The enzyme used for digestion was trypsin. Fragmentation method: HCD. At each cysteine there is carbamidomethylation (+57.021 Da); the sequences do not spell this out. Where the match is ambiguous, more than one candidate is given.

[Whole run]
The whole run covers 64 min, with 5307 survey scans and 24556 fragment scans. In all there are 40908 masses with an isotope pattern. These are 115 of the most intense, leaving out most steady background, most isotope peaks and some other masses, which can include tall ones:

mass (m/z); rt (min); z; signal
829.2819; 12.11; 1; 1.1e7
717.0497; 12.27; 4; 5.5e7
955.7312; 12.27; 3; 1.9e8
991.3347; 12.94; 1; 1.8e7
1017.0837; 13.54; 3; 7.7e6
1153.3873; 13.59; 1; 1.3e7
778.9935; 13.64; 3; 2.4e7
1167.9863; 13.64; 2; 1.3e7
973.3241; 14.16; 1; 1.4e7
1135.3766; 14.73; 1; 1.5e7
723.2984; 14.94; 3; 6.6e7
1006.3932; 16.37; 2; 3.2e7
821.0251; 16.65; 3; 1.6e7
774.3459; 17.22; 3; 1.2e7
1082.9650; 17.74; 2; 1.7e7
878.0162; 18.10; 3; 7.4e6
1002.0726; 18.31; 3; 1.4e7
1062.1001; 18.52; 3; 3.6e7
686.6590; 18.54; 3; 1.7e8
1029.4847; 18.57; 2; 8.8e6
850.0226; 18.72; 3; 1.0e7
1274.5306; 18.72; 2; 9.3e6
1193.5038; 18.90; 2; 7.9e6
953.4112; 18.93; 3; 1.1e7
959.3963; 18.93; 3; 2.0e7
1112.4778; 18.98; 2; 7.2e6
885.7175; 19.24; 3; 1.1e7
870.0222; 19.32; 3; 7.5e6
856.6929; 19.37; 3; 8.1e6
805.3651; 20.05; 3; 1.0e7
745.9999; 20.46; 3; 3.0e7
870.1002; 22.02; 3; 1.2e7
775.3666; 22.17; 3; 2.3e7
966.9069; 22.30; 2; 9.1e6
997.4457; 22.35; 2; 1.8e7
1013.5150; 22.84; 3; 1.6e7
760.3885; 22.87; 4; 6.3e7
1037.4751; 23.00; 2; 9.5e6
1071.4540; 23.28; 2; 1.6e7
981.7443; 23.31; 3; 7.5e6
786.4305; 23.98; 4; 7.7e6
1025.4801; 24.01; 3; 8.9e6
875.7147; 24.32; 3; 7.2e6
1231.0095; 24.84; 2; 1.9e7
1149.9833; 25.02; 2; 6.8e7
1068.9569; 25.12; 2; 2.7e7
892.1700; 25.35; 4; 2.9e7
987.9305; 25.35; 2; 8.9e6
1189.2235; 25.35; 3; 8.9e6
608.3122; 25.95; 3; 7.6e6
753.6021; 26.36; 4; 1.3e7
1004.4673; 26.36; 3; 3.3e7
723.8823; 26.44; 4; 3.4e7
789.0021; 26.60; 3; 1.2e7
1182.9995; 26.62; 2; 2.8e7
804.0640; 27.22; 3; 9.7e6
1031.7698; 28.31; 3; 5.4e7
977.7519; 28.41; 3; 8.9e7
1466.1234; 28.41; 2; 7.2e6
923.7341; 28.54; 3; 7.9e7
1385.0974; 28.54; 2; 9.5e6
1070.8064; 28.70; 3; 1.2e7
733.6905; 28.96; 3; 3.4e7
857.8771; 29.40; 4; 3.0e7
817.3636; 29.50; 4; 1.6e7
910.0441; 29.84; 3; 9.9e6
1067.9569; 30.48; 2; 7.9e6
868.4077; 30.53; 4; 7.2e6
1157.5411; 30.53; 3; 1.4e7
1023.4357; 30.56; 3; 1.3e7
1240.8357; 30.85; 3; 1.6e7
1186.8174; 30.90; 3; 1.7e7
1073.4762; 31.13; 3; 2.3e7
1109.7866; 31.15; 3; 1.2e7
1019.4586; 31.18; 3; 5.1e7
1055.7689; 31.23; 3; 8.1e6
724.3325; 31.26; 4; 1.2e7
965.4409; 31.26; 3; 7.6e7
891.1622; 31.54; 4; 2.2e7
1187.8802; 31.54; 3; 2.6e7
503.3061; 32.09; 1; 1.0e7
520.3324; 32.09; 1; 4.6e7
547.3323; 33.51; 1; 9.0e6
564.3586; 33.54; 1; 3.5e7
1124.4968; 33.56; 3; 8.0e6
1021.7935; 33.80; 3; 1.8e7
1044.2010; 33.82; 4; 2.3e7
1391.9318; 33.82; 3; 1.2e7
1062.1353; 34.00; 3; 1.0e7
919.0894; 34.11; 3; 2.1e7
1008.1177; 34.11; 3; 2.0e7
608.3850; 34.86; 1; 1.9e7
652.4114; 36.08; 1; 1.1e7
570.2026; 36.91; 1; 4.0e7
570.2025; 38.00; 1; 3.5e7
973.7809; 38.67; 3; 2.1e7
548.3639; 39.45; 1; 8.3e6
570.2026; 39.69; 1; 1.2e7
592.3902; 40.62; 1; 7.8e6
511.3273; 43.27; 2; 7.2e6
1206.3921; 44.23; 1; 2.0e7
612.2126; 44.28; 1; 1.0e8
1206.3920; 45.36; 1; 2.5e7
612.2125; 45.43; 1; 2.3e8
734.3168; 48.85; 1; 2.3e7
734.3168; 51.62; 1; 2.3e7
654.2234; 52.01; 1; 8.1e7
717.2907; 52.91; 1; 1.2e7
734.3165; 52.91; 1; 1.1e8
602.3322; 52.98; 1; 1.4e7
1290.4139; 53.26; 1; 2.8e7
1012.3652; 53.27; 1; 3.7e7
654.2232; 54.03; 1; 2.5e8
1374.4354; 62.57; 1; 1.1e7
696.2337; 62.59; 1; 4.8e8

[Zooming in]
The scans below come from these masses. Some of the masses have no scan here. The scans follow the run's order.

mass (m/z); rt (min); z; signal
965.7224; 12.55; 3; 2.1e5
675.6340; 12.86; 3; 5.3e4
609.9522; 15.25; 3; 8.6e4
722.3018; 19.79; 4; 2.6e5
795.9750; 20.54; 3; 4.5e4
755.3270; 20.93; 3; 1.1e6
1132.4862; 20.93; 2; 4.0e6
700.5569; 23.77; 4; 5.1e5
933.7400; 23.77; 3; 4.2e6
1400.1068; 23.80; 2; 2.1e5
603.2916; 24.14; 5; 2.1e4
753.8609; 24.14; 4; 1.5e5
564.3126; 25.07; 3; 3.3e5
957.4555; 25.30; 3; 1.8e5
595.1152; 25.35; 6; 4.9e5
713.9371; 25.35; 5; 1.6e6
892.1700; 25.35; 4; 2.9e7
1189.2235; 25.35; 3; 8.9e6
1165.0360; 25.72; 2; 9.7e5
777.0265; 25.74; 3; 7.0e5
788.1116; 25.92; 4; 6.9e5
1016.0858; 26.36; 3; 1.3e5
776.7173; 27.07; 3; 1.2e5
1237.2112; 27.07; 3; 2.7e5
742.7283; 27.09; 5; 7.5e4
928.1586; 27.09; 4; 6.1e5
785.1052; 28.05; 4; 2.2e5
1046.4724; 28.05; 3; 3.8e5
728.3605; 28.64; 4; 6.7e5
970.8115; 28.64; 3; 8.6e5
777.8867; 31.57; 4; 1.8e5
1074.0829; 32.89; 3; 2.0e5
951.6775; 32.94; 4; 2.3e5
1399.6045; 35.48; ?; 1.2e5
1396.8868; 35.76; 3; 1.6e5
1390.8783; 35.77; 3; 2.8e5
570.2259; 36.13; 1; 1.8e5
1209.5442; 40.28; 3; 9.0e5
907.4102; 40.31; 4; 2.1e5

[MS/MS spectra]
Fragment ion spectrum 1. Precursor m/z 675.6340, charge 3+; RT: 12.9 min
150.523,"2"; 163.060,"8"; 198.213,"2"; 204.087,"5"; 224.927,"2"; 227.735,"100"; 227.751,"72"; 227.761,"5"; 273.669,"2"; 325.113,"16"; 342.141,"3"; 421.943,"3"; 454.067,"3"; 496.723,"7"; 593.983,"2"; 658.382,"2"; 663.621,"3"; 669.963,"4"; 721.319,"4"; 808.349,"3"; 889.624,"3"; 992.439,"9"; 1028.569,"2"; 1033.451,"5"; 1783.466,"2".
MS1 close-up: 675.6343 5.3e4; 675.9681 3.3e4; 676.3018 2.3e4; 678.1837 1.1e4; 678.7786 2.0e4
Candidates, best first:
#1 KDGSGGASGTSQPSSGGGSSNSR	low
Marked peaks:
  496.723 y11(2+)
  669.963 p-NH3(3+)
  721.319 y8
  808.349 y9
  992.439 y11
  1033.451 b12

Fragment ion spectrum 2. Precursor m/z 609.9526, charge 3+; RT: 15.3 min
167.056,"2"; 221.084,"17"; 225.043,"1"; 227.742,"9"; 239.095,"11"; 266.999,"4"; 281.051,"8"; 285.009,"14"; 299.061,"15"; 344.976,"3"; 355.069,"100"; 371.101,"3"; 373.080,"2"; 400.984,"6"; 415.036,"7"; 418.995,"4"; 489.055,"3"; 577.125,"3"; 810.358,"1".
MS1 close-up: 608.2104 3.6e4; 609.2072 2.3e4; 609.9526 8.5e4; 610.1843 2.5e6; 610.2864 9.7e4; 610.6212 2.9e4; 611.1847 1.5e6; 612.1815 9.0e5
Candidates, best first:
#1 RQSSGSTTNVASTSSDSR	low
Marked peaks:
  810.358 y8

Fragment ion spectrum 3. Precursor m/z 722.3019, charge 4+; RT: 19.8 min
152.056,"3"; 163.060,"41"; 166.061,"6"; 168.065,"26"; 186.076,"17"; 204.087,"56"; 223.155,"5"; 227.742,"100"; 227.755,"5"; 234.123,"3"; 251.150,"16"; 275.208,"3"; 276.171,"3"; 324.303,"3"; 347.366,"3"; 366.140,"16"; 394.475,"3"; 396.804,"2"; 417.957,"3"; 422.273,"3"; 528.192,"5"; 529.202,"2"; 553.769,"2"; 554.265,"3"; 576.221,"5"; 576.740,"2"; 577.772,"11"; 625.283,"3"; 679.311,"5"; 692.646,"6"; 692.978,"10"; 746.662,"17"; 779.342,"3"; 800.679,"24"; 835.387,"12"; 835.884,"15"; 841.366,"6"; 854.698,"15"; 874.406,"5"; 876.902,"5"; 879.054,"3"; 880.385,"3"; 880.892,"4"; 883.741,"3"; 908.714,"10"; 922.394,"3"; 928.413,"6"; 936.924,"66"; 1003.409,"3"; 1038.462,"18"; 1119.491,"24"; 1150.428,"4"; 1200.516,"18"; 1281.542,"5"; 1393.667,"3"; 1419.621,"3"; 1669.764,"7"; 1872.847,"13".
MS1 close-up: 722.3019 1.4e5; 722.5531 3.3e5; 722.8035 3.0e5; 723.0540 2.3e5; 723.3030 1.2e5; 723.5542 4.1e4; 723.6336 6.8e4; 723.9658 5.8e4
Candidates, best first:
#1 LHNDN(+1216.42)TTCYEFKK	high
Marked peaks:
  168.065 ox HexNAc-2H2O
  186.076 ox HexNAc-H2O
  204.087 ox HexNAc
  223.155 a2
  251.150 b2
  275.208 y2
  276.171 int. FK
  366.140 ox HexHexNAc
  422.273 y3
  528.192 ox Hex2HexNAc
  692.646 Y2(3+)
  692.978 Y2(3+) iso1
  746.662 Y3(3+)
  800.679 Y4(3+)
  835.387 Y0(2+)
  835.884 Y0(2+) iso1
  854.698 Y5(3+)
  874.406 y6
  936.924 Y1(2+)
  1038.462 Y2(2+)
  1119.491 Y3(2+)
  1200.516 Y4(2+)
  1281.542 Y5(2+)
  1419.621 y11
  1669.764 Y0
  1872.847 Y1

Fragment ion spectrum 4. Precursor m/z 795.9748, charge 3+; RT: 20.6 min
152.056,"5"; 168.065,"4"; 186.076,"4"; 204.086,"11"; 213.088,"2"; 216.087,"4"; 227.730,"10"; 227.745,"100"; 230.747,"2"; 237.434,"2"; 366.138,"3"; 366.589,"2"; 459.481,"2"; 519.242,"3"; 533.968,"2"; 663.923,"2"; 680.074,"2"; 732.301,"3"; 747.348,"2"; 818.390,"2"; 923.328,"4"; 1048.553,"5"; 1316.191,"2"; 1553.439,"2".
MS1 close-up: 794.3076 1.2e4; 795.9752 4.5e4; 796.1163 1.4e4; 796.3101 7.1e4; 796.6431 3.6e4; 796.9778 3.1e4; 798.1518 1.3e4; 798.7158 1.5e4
Candidates, best first:
#1 QDESSSSSDPDADCSAEVDEQK	low
Marked peaks:
  519.242 y4
  732.301 y13(2+)
  747.348 y6
  818.390 y7
  923.328 b9

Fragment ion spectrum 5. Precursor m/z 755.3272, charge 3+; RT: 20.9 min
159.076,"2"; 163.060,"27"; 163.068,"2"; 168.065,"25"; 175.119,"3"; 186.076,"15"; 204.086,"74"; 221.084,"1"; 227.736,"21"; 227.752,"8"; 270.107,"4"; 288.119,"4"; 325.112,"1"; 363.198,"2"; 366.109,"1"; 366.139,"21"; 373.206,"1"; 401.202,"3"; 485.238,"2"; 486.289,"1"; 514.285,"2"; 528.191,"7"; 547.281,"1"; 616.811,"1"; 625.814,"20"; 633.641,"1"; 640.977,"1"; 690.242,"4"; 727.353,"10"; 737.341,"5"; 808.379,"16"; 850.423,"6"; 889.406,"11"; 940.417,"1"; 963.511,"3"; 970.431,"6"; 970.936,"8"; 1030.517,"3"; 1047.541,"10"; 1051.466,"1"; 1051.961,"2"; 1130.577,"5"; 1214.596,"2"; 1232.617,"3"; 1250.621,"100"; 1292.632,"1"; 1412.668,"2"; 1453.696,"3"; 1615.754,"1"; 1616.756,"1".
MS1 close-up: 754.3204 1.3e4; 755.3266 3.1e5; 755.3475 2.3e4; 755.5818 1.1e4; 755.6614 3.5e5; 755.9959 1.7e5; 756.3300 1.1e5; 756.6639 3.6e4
Candidates, best first:
#1 GTEILGN(+1216.42)STR	high
Marked peaks:
  159.076 b2
  168.065 ox HexNAc-2H2O
  175.119 y1
  186.076 ox HexNAc-H2O
  204.086 ox HexNAc
  270.107 b3-H2O
  288.119 b3
  363.198 y3
  366.139 ox HexHexNAc
  373.206 a4
  401.202 b4
  485.238 Y2(3+)
  486.289 a5
  514.285 b5
  528.191 ox Hex2HexNAc
  625.814 Y1(2+)
  727.353 Y2(2+)
  808.379 Y3(2+)
  889.406 Y4(2+)
  970.431 Y5(2+)
  970.936 Y5(2+) iso1
  1047.541 Y0
  1250.621 Y1
  1453.696 Y2
  1615.754 Y3
  1616.756 Y3 iso1

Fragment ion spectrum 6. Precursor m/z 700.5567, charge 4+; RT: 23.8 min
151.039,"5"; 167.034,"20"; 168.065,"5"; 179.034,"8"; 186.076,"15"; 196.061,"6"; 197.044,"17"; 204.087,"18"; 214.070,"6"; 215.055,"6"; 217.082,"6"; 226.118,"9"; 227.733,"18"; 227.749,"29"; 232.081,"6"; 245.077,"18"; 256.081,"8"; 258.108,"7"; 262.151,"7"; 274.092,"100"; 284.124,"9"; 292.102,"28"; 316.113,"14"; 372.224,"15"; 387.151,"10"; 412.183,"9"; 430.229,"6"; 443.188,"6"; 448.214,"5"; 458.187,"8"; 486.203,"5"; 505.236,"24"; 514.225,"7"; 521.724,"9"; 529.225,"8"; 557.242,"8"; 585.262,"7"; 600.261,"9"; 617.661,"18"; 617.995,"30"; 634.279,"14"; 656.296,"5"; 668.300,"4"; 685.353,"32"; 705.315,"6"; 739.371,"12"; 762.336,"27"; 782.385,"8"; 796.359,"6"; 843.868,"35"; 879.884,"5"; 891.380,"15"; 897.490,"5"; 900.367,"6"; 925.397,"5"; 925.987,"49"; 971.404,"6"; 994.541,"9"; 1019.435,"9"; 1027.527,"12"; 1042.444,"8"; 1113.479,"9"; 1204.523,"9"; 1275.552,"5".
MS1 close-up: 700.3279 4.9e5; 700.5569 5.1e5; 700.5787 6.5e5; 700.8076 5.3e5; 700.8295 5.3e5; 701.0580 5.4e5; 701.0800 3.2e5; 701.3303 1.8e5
Candidates, best first:
#1 DEAAAAAGGDAAAAPGEQAGGAGAEGAEGGESR	very high
Marked peaks:
  217.082 a2
  226.118 int. APG
  245.077 b2
  258.108 int. DAA
  262.151 y2
  284.124 int. PGE
  316.113 b3
  387.151 b4
  412.183 int. PGEQ
  448.214 y4
  458.187 b5
  505.236 y5
  529.225 b6
  600.261 b7
  634.279 y6
  705.315 y7
  762.336 y8
  843.868 y19(2+)
  891.380 y9
  900.367 b11
  971.404 b12
  1019.435 y11
  1042.444 b13
  1113.479 b14
  1204.523 y14
  1275.552 y15

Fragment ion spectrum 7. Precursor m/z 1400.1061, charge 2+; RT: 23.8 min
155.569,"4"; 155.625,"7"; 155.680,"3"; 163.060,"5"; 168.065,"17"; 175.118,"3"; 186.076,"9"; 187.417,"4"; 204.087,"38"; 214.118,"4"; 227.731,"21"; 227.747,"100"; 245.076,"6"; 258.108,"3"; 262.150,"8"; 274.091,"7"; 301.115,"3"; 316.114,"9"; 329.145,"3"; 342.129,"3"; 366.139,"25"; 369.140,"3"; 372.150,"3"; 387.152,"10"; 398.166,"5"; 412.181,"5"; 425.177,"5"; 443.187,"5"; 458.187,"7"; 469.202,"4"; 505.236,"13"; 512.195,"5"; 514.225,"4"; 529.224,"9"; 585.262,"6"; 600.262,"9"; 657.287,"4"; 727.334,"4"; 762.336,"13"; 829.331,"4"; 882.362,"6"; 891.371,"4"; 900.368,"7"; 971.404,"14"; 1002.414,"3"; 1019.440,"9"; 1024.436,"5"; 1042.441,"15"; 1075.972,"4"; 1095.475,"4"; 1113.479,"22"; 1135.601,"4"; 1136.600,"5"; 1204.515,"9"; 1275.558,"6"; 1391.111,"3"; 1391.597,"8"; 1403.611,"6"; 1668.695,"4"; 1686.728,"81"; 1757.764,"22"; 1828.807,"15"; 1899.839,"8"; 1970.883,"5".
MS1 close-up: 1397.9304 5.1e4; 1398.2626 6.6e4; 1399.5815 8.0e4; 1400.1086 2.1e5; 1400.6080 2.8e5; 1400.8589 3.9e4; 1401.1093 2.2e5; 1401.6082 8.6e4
Same neutral mass as scan 6, at another charge and at about the same time. Shared peaks include that scan's b14, y2, y5, y8, y9, y11, y14 and y15.
Candidates, best first:
#1 DEAAAAAGGDAAAAPGEQAGGAGAEGAEGGESR	very high
Marked peaks:
  175.118 y1
  214.118 int. AAA
  245.076 b2
  258.108 int. EQ
  262.150 y2
  301.115 int. AGGD
  316.114 b3
  329.145 int. EQA
  369.140 b4-H2O
  387.152 b4
  412.181 int. PGEQ
  458.187 b5
  505.236 y5
  529.224 b6
  600.262 b7
  657.287 b8
  762.336 y8
  829.331 b10
  882.362 b11-H2O
  891.371 y9
  900.368 b11
  971.404 b12
  1002.414 y11-NH3
  1019.440 y11
  1024.436 b13-H2O
  1042.441 b13
  1095.475 b14-H2O
  1113.479 b14
  1204.515 y14
  1275.558 y15
  1391.597 p-NH3(2+)
  1403.611 y16
  1686.728 y19
  1757.764 y20
  1828.807 y21
  1899.839 y22
  1970.883 y23

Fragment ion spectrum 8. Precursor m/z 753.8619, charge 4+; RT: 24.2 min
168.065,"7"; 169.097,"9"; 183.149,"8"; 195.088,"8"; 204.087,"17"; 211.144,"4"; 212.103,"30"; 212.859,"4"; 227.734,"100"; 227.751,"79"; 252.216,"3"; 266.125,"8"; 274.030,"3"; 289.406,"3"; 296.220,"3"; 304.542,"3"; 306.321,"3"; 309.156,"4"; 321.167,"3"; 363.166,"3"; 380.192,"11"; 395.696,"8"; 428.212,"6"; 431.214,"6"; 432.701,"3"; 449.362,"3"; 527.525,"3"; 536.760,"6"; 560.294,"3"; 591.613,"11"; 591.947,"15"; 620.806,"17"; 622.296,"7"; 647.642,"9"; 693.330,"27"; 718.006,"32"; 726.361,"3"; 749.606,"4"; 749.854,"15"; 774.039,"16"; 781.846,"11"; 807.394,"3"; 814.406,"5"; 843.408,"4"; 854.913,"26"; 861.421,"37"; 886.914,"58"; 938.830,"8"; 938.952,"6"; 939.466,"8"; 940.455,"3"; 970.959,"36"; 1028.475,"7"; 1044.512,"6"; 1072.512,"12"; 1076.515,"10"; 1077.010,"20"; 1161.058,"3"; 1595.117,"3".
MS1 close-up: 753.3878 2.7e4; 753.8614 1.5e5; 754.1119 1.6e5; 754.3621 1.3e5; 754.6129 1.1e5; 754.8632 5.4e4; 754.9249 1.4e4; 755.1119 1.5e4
Candidates, best first:
#1 GHAPSTAAPAPNPAPLSSSM(+15.99)QPDEERQPR	high
Marked peaks:
  169.097 int. AP
  183.149 int. PL-CO
  195.088 b2
  211.144 int. PL
  212.103 int. PN
  266.125 b3
  309.156 int. PNP
  380.192 int. PAPN
  395.696 b9(2+)
  428.212 int. PSTAA
  431.214 b10(2+)
  536.760 b12(2+)
  591.613 y15(3+)
  591.947 y15(3+) iso1
  620.806 b14(2+)
  622.296 b7
  647.642 y17(3+)
  693.330 b8
  718.006 y19(3+)
  749.606 p-NH3(4+)
  749.854 p-NH3(4+) iso1
  774.039 y21(3+)
  781.846 y13(2+)
  843.408 b10-H2O
  854.913 y15-CH4SO(2+)
  861.421 b10
  886.914 y15(2+)
  940.455 b11-H2O
  970.959 y17(2+)
  1044.512 y19-CH4SO(2+)
  1072.512 b12
  1076.515 y19(2+)
  1077.010 y19(2+) iso1

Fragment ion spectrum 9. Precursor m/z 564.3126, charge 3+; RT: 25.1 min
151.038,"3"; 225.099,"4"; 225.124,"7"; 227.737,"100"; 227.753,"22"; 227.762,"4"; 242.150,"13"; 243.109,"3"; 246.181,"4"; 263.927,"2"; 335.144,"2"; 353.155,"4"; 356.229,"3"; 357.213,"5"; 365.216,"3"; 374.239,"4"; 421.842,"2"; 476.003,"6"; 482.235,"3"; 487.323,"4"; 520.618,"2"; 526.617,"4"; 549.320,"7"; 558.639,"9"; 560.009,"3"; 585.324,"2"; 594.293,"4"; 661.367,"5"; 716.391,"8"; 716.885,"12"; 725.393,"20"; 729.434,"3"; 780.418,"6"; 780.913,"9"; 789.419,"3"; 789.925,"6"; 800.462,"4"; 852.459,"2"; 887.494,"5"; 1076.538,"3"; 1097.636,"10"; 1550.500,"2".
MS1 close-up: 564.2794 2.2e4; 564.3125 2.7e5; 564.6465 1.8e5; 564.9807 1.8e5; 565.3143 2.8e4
Candidates, best first:
#1 LQQSHPLSANQIQVK	very high
Marked peaks:
  225.099 int. SH
  225.124 b2-NH3
  242.150 b2
  243.109 int. NQ
  246.181 y2
  335.144 int. QSH-H2O
  353.155 int. QSH
  356.229 y3-H2O
  357.213 y3-NH3
  365.216 y6(2+)
  374.239 y3
  487.323 y4
  526.617 y14(3+)
  549.320 y10(2+)
  558.639 p-NH3(3+)
  594.293 b5
  661.367 y12(2+)
  716.391 y13-H2O(2+)
  716.885 y13-NH3(2+)
  725.393 y13(2+)
  780.418 y14-H2O(2+)
  780.913 y14-NH3(2+)
  789.419 y14(2+)
  800.462 y7
  887.494 y8
  1076.538 b10
  1097.636 y10

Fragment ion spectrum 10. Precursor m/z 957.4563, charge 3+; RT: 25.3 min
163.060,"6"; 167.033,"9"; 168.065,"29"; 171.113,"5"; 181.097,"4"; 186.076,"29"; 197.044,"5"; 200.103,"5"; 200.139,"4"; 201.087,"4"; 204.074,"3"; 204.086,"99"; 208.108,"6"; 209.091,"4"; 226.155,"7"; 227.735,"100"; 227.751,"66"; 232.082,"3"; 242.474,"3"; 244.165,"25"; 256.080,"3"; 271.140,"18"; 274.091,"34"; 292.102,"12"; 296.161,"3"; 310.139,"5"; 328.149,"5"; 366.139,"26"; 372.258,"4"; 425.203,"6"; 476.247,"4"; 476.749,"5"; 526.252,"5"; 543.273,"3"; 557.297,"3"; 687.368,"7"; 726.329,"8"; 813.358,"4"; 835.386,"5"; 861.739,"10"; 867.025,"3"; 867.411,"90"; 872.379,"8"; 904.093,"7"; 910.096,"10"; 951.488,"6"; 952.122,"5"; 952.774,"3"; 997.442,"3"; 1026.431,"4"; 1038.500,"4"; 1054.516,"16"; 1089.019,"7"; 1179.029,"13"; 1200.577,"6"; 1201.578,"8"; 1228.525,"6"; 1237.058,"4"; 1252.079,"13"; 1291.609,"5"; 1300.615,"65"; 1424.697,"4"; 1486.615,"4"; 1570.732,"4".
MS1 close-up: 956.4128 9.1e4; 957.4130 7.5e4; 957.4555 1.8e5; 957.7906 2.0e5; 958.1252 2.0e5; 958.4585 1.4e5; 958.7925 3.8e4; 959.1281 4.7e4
Candidates, best first:
#1 AAQPPTETAESSQAEEEKEAVDEAKPK	low
Marked peaks:
  226.155 y2-H2O
  244.165 y2
  271.140 b3
  296.161 int. PPT
  310.139 int. PTE-H2O
  328.149 int. PTE
  372.258 y3
  425.203 int. PPTE
  526.252 int. PPTET
  687.368 y6
  867.411 b9
  910.096 y25(3+)
  1252.079 y23(2+)
  1291.609 y24-H2O(2+)
  1300.615 y24(2+)

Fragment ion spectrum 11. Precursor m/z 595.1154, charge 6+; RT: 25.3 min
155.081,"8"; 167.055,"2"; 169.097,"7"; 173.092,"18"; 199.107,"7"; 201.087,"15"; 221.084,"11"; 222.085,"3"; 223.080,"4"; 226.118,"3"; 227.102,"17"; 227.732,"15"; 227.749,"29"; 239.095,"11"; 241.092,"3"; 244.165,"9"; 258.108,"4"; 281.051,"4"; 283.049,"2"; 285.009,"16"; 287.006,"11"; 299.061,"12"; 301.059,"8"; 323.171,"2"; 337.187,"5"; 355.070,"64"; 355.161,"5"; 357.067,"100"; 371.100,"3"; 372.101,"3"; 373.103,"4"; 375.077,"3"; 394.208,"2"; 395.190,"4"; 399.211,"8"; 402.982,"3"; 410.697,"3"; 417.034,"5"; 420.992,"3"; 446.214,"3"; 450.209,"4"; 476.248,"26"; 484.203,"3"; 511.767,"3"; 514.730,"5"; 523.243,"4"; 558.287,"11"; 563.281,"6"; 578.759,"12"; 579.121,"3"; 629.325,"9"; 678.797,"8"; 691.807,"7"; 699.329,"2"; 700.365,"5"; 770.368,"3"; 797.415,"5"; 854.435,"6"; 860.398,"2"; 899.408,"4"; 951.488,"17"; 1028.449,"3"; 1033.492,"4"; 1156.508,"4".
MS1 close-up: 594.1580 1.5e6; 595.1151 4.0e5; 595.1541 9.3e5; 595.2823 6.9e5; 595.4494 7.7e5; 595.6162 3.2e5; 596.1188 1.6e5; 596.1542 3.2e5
Candidates, best first:
#1 AEPEKSEGAAEEQPEPAPAPEQEAAAPGPAAGGEAPK	high
Marked peaks:
  173.092 a2
  201.087 b2
  226.118 int. APG
  244.165 y2
  258.108 int. EGA
  323.171 int. APGP
  337.187 int. PAPA
  355.161 int. EQP
  394.208 int. PGPAA
  395.190 int. PEPA
  399.211 y9(2+)
  450.209 b9(2+)
  476.248 y11(2+)
  484.203 int. EEQP
  511.767 y12(2+)
  558.287 y6
  563.281 int. PEPAPA
  629.325 y7
  678.797 b13(2+)
  700.365 y8
  797.415 y9
  854.435 y10
  899.408 b9
  951.488 y11

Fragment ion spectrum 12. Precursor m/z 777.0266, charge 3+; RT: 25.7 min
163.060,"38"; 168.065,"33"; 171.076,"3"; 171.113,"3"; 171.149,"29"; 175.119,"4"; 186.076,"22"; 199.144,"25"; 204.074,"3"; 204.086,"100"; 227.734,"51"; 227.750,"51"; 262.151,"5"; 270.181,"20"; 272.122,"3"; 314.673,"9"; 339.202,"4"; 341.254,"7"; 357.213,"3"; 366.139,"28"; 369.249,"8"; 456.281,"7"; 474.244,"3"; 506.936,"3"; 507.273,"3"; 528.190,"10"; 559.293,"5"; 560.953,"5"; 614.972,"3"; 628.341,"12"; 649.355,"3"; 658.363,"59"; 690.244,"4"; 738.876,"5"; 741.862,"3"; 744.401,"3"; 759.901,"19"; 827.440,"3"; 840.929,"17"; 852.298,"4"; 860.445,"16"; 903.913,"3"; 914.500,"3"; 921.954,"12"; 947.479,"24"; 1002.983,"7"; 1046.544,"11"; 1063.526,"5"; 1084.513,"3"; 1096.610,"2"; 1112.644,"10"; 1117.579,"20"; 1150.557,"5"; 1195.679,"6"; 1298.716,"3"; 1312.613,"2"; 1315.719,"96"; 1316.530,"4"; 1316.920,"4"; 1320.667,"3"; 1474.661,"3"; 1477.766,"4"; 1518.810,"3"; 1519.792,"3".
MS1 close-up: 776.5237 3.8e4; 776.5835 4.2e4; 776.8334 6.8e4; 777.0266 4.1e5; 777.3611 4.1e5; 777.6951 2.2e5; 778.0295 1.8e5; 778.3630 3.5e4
Candidates, best first:
#1 VVAVSPAN(+1216.42)ISR	high
Marked peaks:
  168.065 ox HexNAc-2H2O
  171.113 int. VA
  171.149 a2
  175.119 y1
  186.076 ox HexNAc-H2O
  199.144 b2
  204.086 ox HexNAc
  262.151 y2
  270.181 b3
  341.254 a4
  357.213 int. VAVS
  366.139 ox HexHexNAc
  369.249 b4
  456.281 b5
  506.936 Y2(3+)
  507.273 Y2(3+) iso1
  528.190 ox Hex2HexNAc
  560.953 Y3(3+)
  614.972 Y4(3+)
  658.363 Y1(2+)
  744.401 y7
  759.901 Y2(2+)
  840.929 Y3(2+)
  914.500 y9
  921.954 Y4(2+)
  1002.983 Y5(2+)
  1112.644 Y0
  1315.719 Y1
  1518.810 Y2

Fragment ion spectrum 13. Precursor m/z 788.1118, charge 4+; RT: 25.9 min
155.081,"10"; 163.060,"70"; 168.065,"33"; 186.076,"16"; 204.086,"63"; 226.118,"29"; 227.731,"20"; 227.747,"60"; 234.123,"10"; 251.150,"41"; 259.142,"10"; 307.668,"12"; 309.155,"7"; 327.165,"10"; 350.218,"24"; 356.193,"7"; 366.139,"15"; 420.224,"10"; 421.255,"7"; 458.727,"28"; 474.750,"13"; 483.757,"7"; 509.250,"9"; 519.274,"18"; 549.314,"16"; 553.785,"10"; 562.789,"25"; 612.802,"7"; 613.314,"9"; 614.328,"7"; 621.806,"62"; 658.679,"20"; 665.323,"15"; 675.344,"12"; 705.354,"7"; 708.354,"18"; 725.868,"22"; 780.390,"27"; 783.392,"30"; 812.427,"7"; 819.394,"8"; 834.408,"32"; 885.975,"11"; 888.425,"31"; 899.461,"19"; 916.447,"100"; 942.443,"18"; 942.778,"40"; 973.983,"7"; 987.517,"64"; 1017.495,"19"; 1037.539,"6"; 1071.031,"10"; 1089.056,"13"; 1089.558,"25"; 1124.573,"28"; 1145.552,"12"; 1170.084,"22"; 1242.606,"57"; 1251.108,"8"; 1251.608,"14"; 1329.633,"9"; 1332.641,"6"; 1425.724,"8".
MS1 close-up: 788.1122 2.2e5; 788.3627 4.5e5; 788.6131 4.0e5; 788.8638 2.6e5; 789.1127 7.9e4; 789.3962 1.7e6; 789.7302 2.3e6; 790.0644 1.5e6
Candidates, best first:
#1 LHVAQPEN(+1378.48)DSHVALLK	high
Marked peaks:
  168.065 ox HexNAc-2H2O
  186.076 ox HexNAc-H2O
  204.086 ox HexNAc
  251.150 b2
  350.218 b3
  356.193 y13(4+)
  366.139 ox HexHexNAc
  421.255 b4
  549.314 b5
  658.679 Y1(3+)
  780.390 Y3(3+)
  834.408 Y4(3+)
  885.975 Y0(2+)
  888.425 Y5(3+)
  987.517 Y1(2+)
  1089.056 Y2(2+)
  1089.558 Y2(2+) iso1
  1170.084 Y3(2+)
  1251.108 Y4(2+)
  1251.608 Y4(2+) iso1

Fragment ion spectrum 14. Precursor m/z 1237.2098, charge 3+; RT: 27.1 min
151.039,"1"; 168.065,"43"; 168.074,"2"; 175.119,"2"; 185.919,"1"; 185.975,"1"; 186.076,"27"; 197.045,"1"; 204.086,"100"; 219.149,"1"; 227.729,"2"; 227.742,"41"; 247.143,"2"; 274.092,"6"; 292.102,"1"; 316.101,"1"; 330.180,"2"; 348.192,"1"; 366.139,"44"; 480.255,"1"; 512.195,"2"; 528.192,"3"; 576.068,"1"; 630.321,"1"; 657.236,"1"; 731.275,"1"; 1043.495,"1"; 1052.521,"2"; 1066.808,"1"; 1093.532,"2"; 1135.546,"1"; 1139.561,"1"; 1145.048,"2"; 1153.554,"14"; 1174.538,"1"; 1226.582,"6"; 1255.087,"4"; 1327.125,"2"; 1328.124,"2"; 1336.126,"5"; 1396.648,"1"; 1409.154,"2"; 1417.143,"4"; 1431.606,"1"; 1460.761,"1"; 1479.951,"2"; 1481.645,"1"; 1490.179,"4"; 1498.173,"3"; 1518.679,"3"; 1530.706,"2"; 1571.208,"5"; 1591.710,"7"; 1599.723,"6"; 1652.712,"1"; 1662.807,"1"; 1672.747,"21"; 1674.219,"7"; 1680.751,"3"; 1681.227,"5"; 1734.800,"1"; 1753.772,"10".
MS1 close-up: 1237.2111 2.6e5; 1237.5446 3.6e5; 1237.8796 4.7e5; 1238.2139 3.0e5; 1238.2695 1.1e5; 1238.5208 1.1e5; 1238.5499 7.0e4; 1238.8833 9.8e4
Candidates, best first:
#1 VFTAQTQPHEEQLNGTFR, glycosylated (about 1607 Da of glycan, composition uncertain)	high
Marked peaks:
  168.065 ox HexNAc-2H2O
  175.119 y1
  186.076 ox HexNAc-H2O
  204.086 ox HexNAc
  219.149 a2
  247.143 b2
  330.180 b3-H2O
  348.192 b3
  366.139 ox HexHexNAc
  480.255 y4
  512.195 ox HexHexNAcFuc
  528.192 ox Hex2HexNAc
  630.321 b6-H2O
  1093.532 y9
  1153.554 Y1(2+)
  1226.582 Y1+Fuc(2+)
  1255.087 Y2(2+)
  1328.124 Y2+Fuc(2+)
  1336.126 Y3(2+)
  1396.648 b12
  1417.143 Y4(2+)
  1498.173 Y5(2+)

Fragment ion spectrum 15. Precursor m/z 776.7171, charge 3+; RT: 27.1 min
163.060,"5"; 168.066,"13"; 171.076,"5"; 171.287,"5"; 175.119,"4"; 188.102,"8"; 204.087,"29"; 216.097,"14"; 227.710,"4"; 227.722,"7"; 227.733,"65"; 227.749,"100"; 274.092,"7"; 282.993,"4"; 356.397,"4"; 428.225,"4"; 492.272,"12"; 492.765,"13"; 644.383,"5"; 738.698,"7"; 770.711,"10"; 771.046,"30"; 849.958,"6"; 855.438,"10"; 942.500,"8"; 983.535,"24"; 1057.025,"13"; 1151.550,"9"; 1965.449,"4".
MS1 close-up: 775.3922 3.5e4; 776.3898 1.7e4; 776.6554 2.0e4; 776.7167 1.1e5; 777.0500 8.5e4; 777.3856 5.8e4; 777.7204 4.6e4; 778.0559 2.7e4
Candidates, best first:
#1 NTNDAN(+0.98)SCQIIIPQNQVNRK	very low
#2 NTNDANSCQ(+0.98)IIIPQNQVNRK	very low
#3 NTN(+0.98)DANSCQIIIPQNQVNRK	very low
Same sequence; the site is what is uncertain.
Marked peaks for the leading candidate:
  188.102 a2
  216.097 b2
  492.272 y8(2+)
  644.383 y5
  738.698 y19(3+)
  770.711 p-H2O(3+)
  771.046 p-NH3(3+)
  983.535 y8
  1057.025 y18(2+)

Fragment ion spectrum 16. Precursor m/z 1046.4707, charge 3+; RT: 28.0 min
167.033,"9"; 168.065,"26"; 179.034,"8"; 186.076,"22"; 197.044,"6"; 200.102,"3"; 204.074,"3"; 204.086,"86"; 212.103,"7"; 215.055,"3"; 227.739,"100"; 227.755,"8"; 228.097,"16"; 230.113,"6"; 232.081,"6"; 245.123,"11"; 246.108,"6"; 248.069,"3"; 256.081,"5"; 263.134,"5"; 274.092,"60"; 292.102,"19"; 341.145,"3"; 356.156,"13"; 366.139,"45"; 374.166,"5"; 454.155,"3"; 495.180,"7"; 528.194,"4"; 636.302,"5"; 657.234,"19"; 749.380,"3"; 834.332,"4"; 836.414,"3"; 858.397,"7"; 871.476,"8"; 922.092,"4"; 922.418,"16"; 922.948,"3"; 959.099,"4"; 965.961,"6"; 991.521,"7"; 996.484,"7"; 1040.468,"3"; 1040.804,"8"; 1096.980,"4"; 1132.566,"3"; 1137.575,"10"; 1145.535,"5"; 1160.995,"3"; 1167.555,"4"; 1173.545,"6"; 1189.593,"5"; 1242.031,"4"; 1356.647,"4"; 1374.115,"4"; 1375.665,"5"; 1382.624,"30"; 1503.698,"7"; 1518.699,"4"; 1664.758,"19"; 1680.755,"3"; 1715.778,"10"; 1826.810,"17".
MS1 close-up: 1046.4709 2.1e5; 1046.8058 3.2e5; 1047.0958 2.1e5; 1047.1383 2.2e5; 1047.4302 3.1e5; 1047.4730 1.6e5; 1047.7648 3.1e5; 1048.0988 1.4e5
Candidates, best first:
#1 SGTQPSSCSSEVSKPDGAGEGPAQSLTEQMK	high
Marked peaks:
  228.097 b3-H2O
  246.108 b3
  356.156 b4-H2O
  374.166 b4
  636.302 y5
  749.380 y6
  836.414 y7
  858.397 y17(2+)
  965.961 y19(2+)
  1040.468 p-H2O(3+)
  1040.804 p-NH3(3+)
  1132.566 y10
  1189.593 y11
  1374.115 y27-NH3(2+)
  1375.665 y13
  1382.624 y27(2+)
  1503.698 y15
  1715.778 y17

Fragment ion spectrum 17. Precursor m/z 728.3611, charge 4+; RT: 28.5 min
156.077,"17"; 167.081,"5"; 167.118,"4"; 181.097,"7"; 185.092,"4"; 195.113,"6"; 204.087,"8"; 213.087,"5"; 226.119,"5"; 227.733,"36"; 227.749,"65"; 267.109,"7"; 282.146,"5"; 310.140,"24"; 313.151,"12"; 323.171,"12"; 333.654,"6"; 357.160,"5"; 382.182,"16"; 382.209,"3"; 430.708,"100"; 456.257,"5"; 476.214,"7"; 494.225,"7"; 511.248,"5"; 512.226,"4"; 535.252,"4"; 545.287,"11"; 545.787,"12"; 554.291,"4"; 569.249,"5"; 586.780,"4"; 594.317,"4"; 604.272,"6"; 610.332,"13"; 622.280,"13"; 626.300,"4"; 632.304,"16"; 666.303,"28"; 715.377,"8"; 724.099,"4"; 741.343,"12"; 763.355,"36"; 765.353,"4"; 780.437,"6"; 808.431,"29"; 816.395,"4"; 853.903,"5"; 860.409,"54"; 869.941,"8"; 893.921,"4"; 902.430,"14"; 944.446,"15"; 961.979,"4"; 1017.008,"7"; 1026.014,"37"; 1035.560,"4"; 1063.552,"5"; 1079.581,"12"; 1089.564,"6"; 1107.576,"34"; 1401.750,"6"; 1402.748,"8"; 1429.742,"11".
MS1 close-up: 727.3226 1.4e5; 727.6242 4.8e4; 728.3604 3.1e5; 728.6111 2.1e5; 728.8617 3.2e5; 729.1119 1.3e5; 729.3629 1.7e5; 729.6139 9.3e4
Candidates, best first:
#1 RPTTPGPTPTTPPQPPDPSQPPPGPMQH	very high
Marked peaks:
  156.077 y1
  167.081 int. PS-H2O
  167.118 int. PP-CO
  185.092 int. PS
  195.113 int. PP
  213.087 int. PD
  226.119 int. PQ
  267.109 y2-NH3
  310.140 int. PPD
  313.151 int. PSQ
  323.171 int. PPQ
  333.654 y6(2+)
  357.160 int. PMQ
  382.182 y7(2+)
  430.708 y8(2+)
  456.257 b4
  494.225 int. PPDPS
  512.226 y4
  535.252 int. PQPPD
  545.287 b11-H2O(2+)
  545.787 b11-H2O(2+) iso1
  554.291 b11(2+)
  569.249 y5
  586.780 y11(2+)
  610.332 b6
  622.280 int. PPDPSQ
  632.304 int. PPQPPD
  666.303 y6
  715.377 b14(2+)
  724.099 p-NH3(4+)
  741.343 y14(2+)
  763.355 y7
  780.437 a8
  808.431 b8
  853.903 y16(2+)
  860.409 y8
  869.941 b17(2+)
  893.921 y17-NH3(2+)
  902.430 y17(2+)
  944.446 y18-NH3(2+)
  961.979 b19(2+)
  1017.008 b20-H2O(2+)
  1026.014 b20(2+)
  1079.581 a11
  1089.564 b11-H2O
  1107.576 b11
  1401.750 a14
  1402.748 a14 iso1
  1429.742 b14

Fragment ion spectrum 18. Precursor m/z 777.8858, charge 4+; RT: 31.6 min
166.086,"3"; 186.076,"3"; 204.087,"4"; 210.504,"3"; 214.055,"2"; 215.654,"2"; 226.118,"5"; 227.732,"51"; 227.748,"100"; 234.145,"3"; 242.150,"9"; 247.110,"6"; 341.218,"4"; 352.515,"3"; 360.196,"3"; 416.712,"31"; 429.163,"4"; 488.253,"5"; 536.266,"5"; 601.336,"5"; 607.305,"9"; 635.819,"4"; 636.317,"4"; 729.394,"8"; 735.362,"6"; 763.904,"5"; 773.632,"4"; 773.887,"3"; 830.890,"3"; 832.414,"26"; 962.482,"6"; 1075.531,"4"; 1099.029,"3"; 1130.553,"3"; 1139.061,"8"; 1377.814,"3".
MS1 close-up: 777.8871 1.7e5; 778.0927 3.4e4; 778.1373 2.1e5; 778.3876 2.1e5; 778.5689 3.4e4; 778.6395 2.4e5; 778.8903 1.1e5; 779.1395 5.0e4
Candidates, best first:
#1 LQVM(+15.99)IQPSEDIVRPENGPEQPQAGSSASK	high
Marked peaks:
  234.145 y2
  242.150 b2
  341.218 b3
  360.196 int. VM(+15.99)I
  416.712 y9(2+)
  429.163 int. PSED
  488.253 b4
  536.266 y6
  601.336 b5
  607.305 y7
  729.394 b6
  735.362 y8
  773.632 p-NH3(4+)
  773.887 p-NH3(4+) iso1
  832.414 y9
  1130.553 b20-NH3(2+)
  1139.061 b20(2+)

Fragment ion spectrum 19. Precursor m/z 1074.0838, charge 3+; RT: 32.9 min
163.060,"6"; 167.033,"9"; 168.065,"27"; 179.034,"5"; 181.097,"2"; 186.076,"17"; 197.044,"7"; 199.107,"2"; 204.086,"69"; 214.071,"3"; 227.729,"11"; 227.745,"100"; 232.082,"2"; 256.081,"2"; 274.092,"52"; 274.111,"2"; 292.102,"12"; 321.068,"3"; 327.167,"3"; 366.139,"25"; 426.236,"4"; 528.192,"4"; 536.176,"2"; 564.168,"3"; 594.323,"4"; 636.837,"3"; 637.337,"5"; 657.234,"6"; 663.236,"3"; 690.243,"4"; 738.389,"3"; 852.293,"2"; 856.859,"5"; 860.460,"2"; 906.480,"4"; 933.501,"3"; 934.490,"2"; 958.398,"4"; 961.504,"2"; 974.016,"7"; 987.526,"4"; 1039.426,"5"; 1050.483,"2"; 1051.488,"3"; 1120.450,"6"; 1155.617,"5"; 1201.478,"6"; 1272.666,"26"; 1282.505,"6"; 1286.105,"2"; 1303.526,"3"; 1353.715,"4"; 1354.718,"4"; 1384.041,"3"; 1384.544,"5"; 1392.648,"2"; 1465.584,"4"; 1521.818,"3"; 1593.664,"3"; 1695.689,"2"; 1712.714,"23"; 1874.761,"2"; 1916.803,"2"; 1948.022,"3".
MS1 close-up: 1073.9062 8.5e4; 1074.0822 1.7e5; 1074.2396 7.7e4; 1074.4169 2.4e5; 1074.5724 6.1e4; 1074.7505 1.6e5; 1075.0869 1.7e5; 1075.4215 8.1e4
Candidates, best first:
#1 CCGWVSPSN(+1710.60)WTR	high
Marked peaks:
  168.065 ox HexNAc-2H2O
  186.076 ox HexNAc-H2O
  204.086 ox HexNAc
  274.092 ox NeuAc-H2O
  292.102 ox NeuAc
  321.068 b2
  366.139 ox HexHexNAc
  528.192 ox Hex2HexNAc
  536.176 a4
  564.168 b4
  657.234 ox HexHexNAcNeuAc
  663.236 b5
  856.859 Y1(2+)
  958.398 Y2(2+)
  1039.426 Y3(2+)
  1120.450 Y4(2+)
  1201.478 Y5(2+)
  1712.714 Y1

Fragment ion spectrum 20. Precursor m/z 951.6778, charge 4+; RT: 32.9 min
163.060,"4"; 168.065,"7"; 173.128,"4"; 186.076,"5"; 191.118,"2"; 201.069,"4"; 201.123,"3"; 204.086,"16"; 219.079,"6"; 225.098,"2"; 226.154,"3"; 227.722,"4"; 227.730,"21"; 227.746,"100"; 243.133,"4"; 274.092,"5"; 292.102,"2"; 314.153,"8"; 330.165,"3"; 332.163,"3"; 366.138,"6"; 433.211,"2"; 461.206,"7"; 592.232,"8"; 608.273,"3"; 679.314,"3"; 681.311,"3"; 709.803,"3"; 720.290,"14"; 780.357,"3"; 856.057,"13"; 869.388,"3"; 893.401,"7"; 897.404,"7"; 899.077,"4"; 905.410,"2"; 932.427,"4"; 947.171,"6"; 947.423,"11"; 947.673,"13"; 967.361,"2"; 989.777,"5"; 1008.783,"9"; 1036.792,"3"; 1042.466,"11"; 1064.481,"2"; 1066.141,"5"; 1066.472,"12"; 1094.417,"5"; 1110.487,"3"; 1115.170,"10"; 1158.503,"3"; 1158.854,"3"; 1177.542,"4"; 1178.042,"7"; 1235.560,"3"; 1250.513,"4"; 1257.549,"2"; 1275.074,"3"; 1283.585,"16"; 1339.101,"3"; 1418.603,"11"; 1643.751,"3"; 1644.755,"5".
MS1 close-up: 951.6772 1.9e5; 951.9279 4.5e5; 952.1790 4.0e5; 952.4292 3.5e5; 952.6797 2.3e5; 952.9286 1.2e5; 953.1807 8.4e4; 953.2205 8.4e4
Candidates, best first:
#1 MSLEFATGDGTQPN(+0.98)GGLSHTGTPKPAGVQMDQPCCR	moderate
Marked peaks:
  173.128 int. SL-CO
  201.069 b2-H2O
  201.123 int. SL
  219.079 b2
  225.098 int. SH
  226.154 int. PK
  243.133 int. LE
  314.153 b3-H2O
  330.165 int. SLE
  332.163 b3
  433.211 a4
  461.206 b4
  592.232 y4
  608.273 b5
  679.314 b6
  709.803 y12(2+)
  720.290 y5
  780.357 b7
  856.057 y24(3+)
  932.427 y26(3+)
  947.171 p-H2O(4+)
  947.423 p-NH3(4+)
  947.673 p-NH3(4+) iso1
  989.777 y28(3+)
  1008.783 y29(3+)
  1042.466 y30(3+)
  1066.141 y31(3+)
  1066.472 y31(3+) iso1
  1094.417 y8
  1110.487 b11
  1115.170 y32(3+)
  1177.542 y22(2+)
  1178.042 y22(2+) iso1
  1250.513 y10
  1275.074 y24-NH3(2+)
  1283.585 y24(2+)
  1339.101 y25-NH3(2+)
  1418.603 y12
  1643.751 y14
  1644.755 y14 iso1

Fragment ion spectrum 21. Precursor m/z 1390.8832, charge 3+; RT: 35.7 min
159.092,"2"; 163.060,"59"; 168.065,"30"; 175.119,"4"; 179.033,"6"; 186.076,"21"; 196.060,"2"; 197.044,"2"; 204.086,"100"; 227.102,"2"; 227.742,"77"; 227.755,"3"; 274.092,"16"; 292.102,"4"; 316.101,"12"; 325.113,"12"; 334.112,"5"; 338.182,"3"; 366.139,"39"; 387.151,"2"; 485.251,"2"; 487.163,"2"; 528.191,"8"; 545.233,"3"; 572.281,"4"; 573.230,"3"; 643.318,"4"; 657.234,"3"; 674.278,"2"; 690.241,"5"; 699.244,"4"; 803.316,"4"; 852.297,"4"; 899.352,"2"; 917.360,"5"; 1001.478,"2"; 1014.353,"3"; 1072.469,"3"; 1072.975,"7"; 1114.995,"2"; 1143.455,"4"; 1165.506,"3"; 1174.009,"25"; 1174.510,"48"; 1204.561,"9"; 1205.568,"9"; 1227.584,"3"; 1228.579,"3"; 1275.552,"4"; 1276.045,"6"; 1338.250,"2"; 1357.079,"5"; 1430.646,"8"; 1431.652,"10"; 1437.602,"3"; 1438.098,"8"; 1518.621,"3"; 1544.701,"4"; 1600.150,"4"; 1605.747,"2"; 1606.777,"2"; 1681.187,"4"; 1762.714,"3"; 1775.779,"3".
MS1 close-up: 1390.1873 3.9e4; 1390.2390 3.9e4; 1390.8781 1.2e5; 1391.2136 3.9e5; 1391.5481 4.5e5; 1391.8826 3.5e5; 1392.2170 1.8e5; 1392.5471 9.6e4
Candidates, best first:
#1 AAEDWTENPEPFNASFYR, glycosylated (about 2027 Da of glycan, composition uncertain)	high
Marked peaks:
  159.092 immonium W
  168.065 ox HexNAc-2H2O
  175.119 y1
  186.076 ox HexNAc-H2O
  204.086 ox HexNAc
  227.102 int. PE
  338.182 y2
  366.139 ox HexHexNAc
  387.151 b4
  485.251 y3
  528.191 ox Hex2HexNAc
  545.233 a5
  572.281 y4
  573.230 b5
  643.318 y5
  674.278 b6
  803.316 b7
  899.352 b8-H2O
  917.360 b8
  1001.478 y8
  1072.469 Y0(2+)
  1143.455 b10
  1174.009 Y1(2+)
  1174.510 Y1(2+) iso1
  1227.584 y10
  1228.579 y10 iso1
  1275.552 Y2(2+)
  1276.045 Y2(2+) iso1
  1437.602 Y4(2+)
  1438.098 Y4(2+) iso1
  1518.621 Y5(2+)

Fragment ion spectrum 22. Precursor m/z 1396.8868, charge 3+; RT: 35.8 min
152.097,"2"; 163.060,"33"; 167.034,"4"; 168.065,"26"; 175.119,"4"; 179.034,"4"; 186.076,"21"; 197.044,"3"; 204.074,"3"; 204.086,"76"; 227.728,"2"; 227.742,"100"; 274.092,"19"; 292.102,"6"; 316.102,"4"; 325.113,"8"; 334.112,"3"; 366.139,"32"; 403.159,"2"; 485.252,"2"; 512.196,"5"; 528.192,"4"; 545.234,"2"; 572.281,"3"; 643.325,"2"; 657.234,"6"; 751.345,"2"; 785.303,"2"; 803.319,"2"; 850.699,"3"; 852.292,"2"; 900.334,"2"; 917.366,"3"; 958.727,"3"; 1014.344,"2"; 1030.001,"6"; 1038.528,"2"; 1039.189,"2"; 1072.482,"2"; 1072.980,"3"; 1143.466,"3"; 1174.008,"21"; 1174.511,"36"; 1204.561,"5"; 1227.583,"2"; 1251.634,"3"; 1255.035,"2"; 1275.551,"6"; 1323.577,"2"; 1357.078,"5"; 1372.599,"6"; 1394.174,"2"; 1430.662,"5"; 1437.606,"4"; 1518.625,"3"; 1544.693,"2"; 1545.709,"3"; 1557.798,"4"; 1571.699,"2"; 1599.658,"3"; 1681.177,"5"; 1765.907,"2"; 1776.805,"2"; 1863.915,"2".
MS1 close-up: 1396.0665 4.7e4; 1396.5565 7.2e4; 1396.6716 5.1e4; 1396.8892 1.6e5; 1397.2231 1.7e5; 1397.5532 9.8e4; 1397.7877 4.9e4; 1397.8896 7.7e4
Candidates, best first:
#1 AAEDWTENPEPFNASFYR plus an N-glycan near 2044 Da; its composition is open, taking the precursor as the M+1 isotope peak	high
Marked peaks:
  168.065 ox HexNAc-2H2O
  175.119 y1
  186.076 ox HexNAc-H2O
  204.086 ox HexNAc
  274.092 ox NeuAc-H2O
  292.102 ox NeuAc
  366.139 ox HexHexNAc
  485.252 y3
  512.196 ox HexHexNAcFuc
  528.192 ox Hex2HexNAc
  572.281 y4
  643.325 y5
  657.234 ox HexHexNAcNeuAc
  785.303 b7-H2O
  803.319 b7
  850.699 Y2(3+)
  900.334 b8-NH3
  917.366 b8
  958.727 Y4(3+)
  1072.482 Y0(2+)
  1072.980 Y0(2+) iso1
  1143.466 b10
  1174.008 Y1(2+)
  1174.511 Y1(2+) iso1
  1227.583 y10
  1275.551 Y2(2+)
  1437.606 Y4(2+)
  1518.625 Y5(2+)
  1571.699 y13

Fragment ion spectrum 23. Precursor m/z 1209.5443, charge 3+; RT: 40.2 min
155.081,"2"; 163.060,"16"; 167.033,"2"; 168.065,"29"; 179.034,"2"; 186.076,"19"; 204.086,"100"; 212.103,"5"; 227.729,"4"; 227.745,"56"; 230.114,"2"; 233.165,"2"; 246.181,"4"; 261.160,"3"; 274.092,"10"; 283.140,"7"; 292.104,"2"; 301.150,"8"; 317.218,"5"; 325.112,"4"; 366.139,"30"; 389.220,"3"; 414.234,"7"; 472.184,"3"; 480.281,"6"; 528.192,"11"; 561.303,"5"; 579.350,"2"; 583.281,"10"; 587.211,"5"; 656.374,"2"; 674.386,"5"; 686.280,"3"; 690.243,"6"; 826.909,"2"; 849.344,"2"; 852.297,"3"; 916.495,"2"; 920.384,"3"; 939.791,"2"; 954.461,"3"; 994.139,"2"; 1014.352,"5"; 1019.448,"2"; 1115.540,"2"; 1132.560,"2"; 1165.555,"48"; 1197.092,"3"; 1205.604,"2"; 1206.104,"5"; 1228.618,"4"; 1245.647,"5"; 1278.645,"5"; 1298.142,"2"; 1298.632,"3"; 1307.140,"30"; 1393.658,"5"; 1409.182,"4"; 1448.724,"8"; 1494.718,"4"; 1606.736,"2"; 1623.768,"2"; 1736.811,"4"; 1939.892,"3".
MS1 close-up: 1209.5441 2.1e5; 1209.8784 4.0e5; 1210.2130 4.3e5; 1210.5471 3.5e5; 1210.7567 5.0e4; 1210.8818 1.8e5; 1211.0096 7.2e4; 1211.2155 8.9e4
Candidates, best first:
#1 ATQLFINQTDIPNMEDVYAVK carrying about 1216 Da of N-glycan of unsettled composition	high
Marked peaks:
  155.081 b2-H2O
  168.065 ox HexNAc-2H2O
  186.076 ox HexNAc-H2O
  204.086 ox HexNAc
  212.103 int. PN
  230.114 int. TQ
  233.165 int. LF-CO
  246.181 y2
  261.160 int. LF
  283.140 b3-H2O
  301.150 b3
  317.218 y3
  366.139 ox HexHexNAc
  389.220 int. QLF
  414.234 b4
  472.184 int. PNME
  480.281 y4
  528.192 ox Hex2HexNAc
  561.303 b5
  579.350 y5
  583.281 y10(2+)
  587.211 int. PNMED
  656.374 b6-H2O
  674.386 b6
  686.280 int. PNMEDV
  916.495 b8
  954.461 y8
  1115.540 b10-NH3
  1132.560 b10
  1165.555 y10
  1205.604 Y0(2+)
  1206.104 Y0(2+) iso1
  1228.618 b11-NH3
  1245.647 b11
  1278.645 y11
  1307.140 Y1(2+)
  1393.658 y12
  1494.718 y13
  1736.811 y15

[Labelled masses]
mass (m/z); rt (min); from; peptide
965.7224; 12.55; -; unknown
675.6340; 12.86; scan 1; KDGSGGASGTSQPSSGGGSSNSR (uncertain)
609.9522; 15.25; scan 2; RQSSGSTTNVASTSSDSR (uncertain)
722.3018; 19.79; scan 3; LHNDN(+1216.42)TTCYEFKK
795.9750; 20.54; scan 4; QDESSSSSDPDADCSAEVDEQK (uncertain)
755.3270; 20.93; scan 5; GTEILGN(+1216.42)STR
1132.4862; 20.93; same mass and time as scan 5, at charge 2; GTEILGN(+1216.42)STR
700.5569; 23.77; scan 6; DEAAAAAGGDAAAAPGEQAGGAGAEGAEGGESR
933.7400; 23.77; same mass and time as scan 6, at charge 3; DEAAAAAGGDAAAAPGEQAGGAGAEGAEGGESR
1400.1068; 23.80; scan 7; DEAAAAAGGDAAAAPGEQAGGAGAEGAEGGESR
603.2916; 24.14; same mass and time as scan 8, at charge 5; GHAPSTAAPAPNPAPLSSSM(+15.99)QPDEERQPR
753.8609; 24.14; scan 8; GHAPSTAAPAPNPAPLSSSM(+15.99)QPDEERQPR
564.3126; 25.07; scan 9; LQQSHPLSANQIQVK
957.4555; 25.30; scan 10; AAQPPTETAESSQAEEEKEAVDEAKPK (uncertain)
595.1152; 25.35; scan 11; AEPEKSEGAAEEQPEPAPAPEQEAAAPGPAAGGEAPK
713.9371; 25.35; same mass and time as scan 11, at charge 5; AEPEKSEGAAEEQPEPAPAPEQEAAAPGPAAGGEAPK
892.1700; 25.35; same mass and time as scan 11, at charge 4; AEPEKSEGAAEEQPEPAPAPEQEAAAPGPAAGGEAPK
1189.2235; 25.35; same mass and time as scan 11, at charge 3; AEPEKSEGAAEEQPEPAPAPEQEAAAPGPAAGGEAPK
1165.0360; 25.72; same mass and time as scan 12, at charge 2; VVAVSPAN(+1216.42)ISR
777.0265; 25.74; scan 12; VVAVSPAN(+1216.42)ISR
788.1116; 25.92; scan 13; LHVAQPEN(+1378.48)DSHVALLK
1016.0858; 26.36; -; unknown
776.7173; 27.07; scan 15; NTNDAN(+0.98)SCQIIIPQNQVNRK (only a guess)
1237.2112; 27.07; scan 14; VFTAQTQPHEEQLNGTFR carrying about 1607 Da of N-glycan of unsettled composition
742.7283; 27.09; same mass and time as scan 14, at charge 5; VFTAQTQPHEEQLNGTFR plus an N-glycan near 1607 Da; its composition is open
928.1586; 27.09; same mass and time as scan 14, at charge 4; VFTAQTQPHEEQLNGTFR plus an N-glycan near 1607 Da; its composition is open
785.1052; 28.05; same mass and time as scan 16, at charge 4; SGTQPSSCSSEVSKPDGAGEGPAQSLTEQMK
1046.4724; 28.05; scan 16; SGTQPSSCSSEVSKPDGAGEGPAQSLTEQMK
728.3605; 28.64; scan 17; RPTTPGPTPTTPPQPPDPSQPPPGPMQH
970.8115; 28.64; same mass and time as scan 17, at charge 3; RPTTPGPTPTTPPQPPDPSQPPPGPMQH
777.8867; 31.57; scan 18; LQVM(+15.99)IQPSEDIVRPENGPEQPQAGSSASK
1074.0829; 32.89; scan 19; CCGWVSPSN(+1710.60)WTR
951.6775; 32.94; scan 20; MSLEFATGDGTQPN(+0.98)GGLSHTGTPKPAGVQMDQPCCR (uncertain)
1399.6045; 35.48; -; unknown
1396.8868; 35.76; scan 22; AAEDWTENPEPFNASFYR, glycosylated (about 2044 Da of glycan, composition uncertain), taking the precursor as the M+1 isotope peak
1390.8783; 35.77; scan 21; AAEDWTENPEPFNASFYR, glycosylated (about 2027 Da of glycan, composition uncertain)
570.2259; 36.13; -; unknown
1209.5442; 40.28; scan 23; ATQLFINQTDIPNMEDVYAVK plus an N-glycan near 1216 Da; its composition is open
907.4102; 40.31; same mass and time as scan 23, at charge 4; ATQLFINQTDIPNMEDVYAVK plus an N-glycan near 1216 Da; its composition is open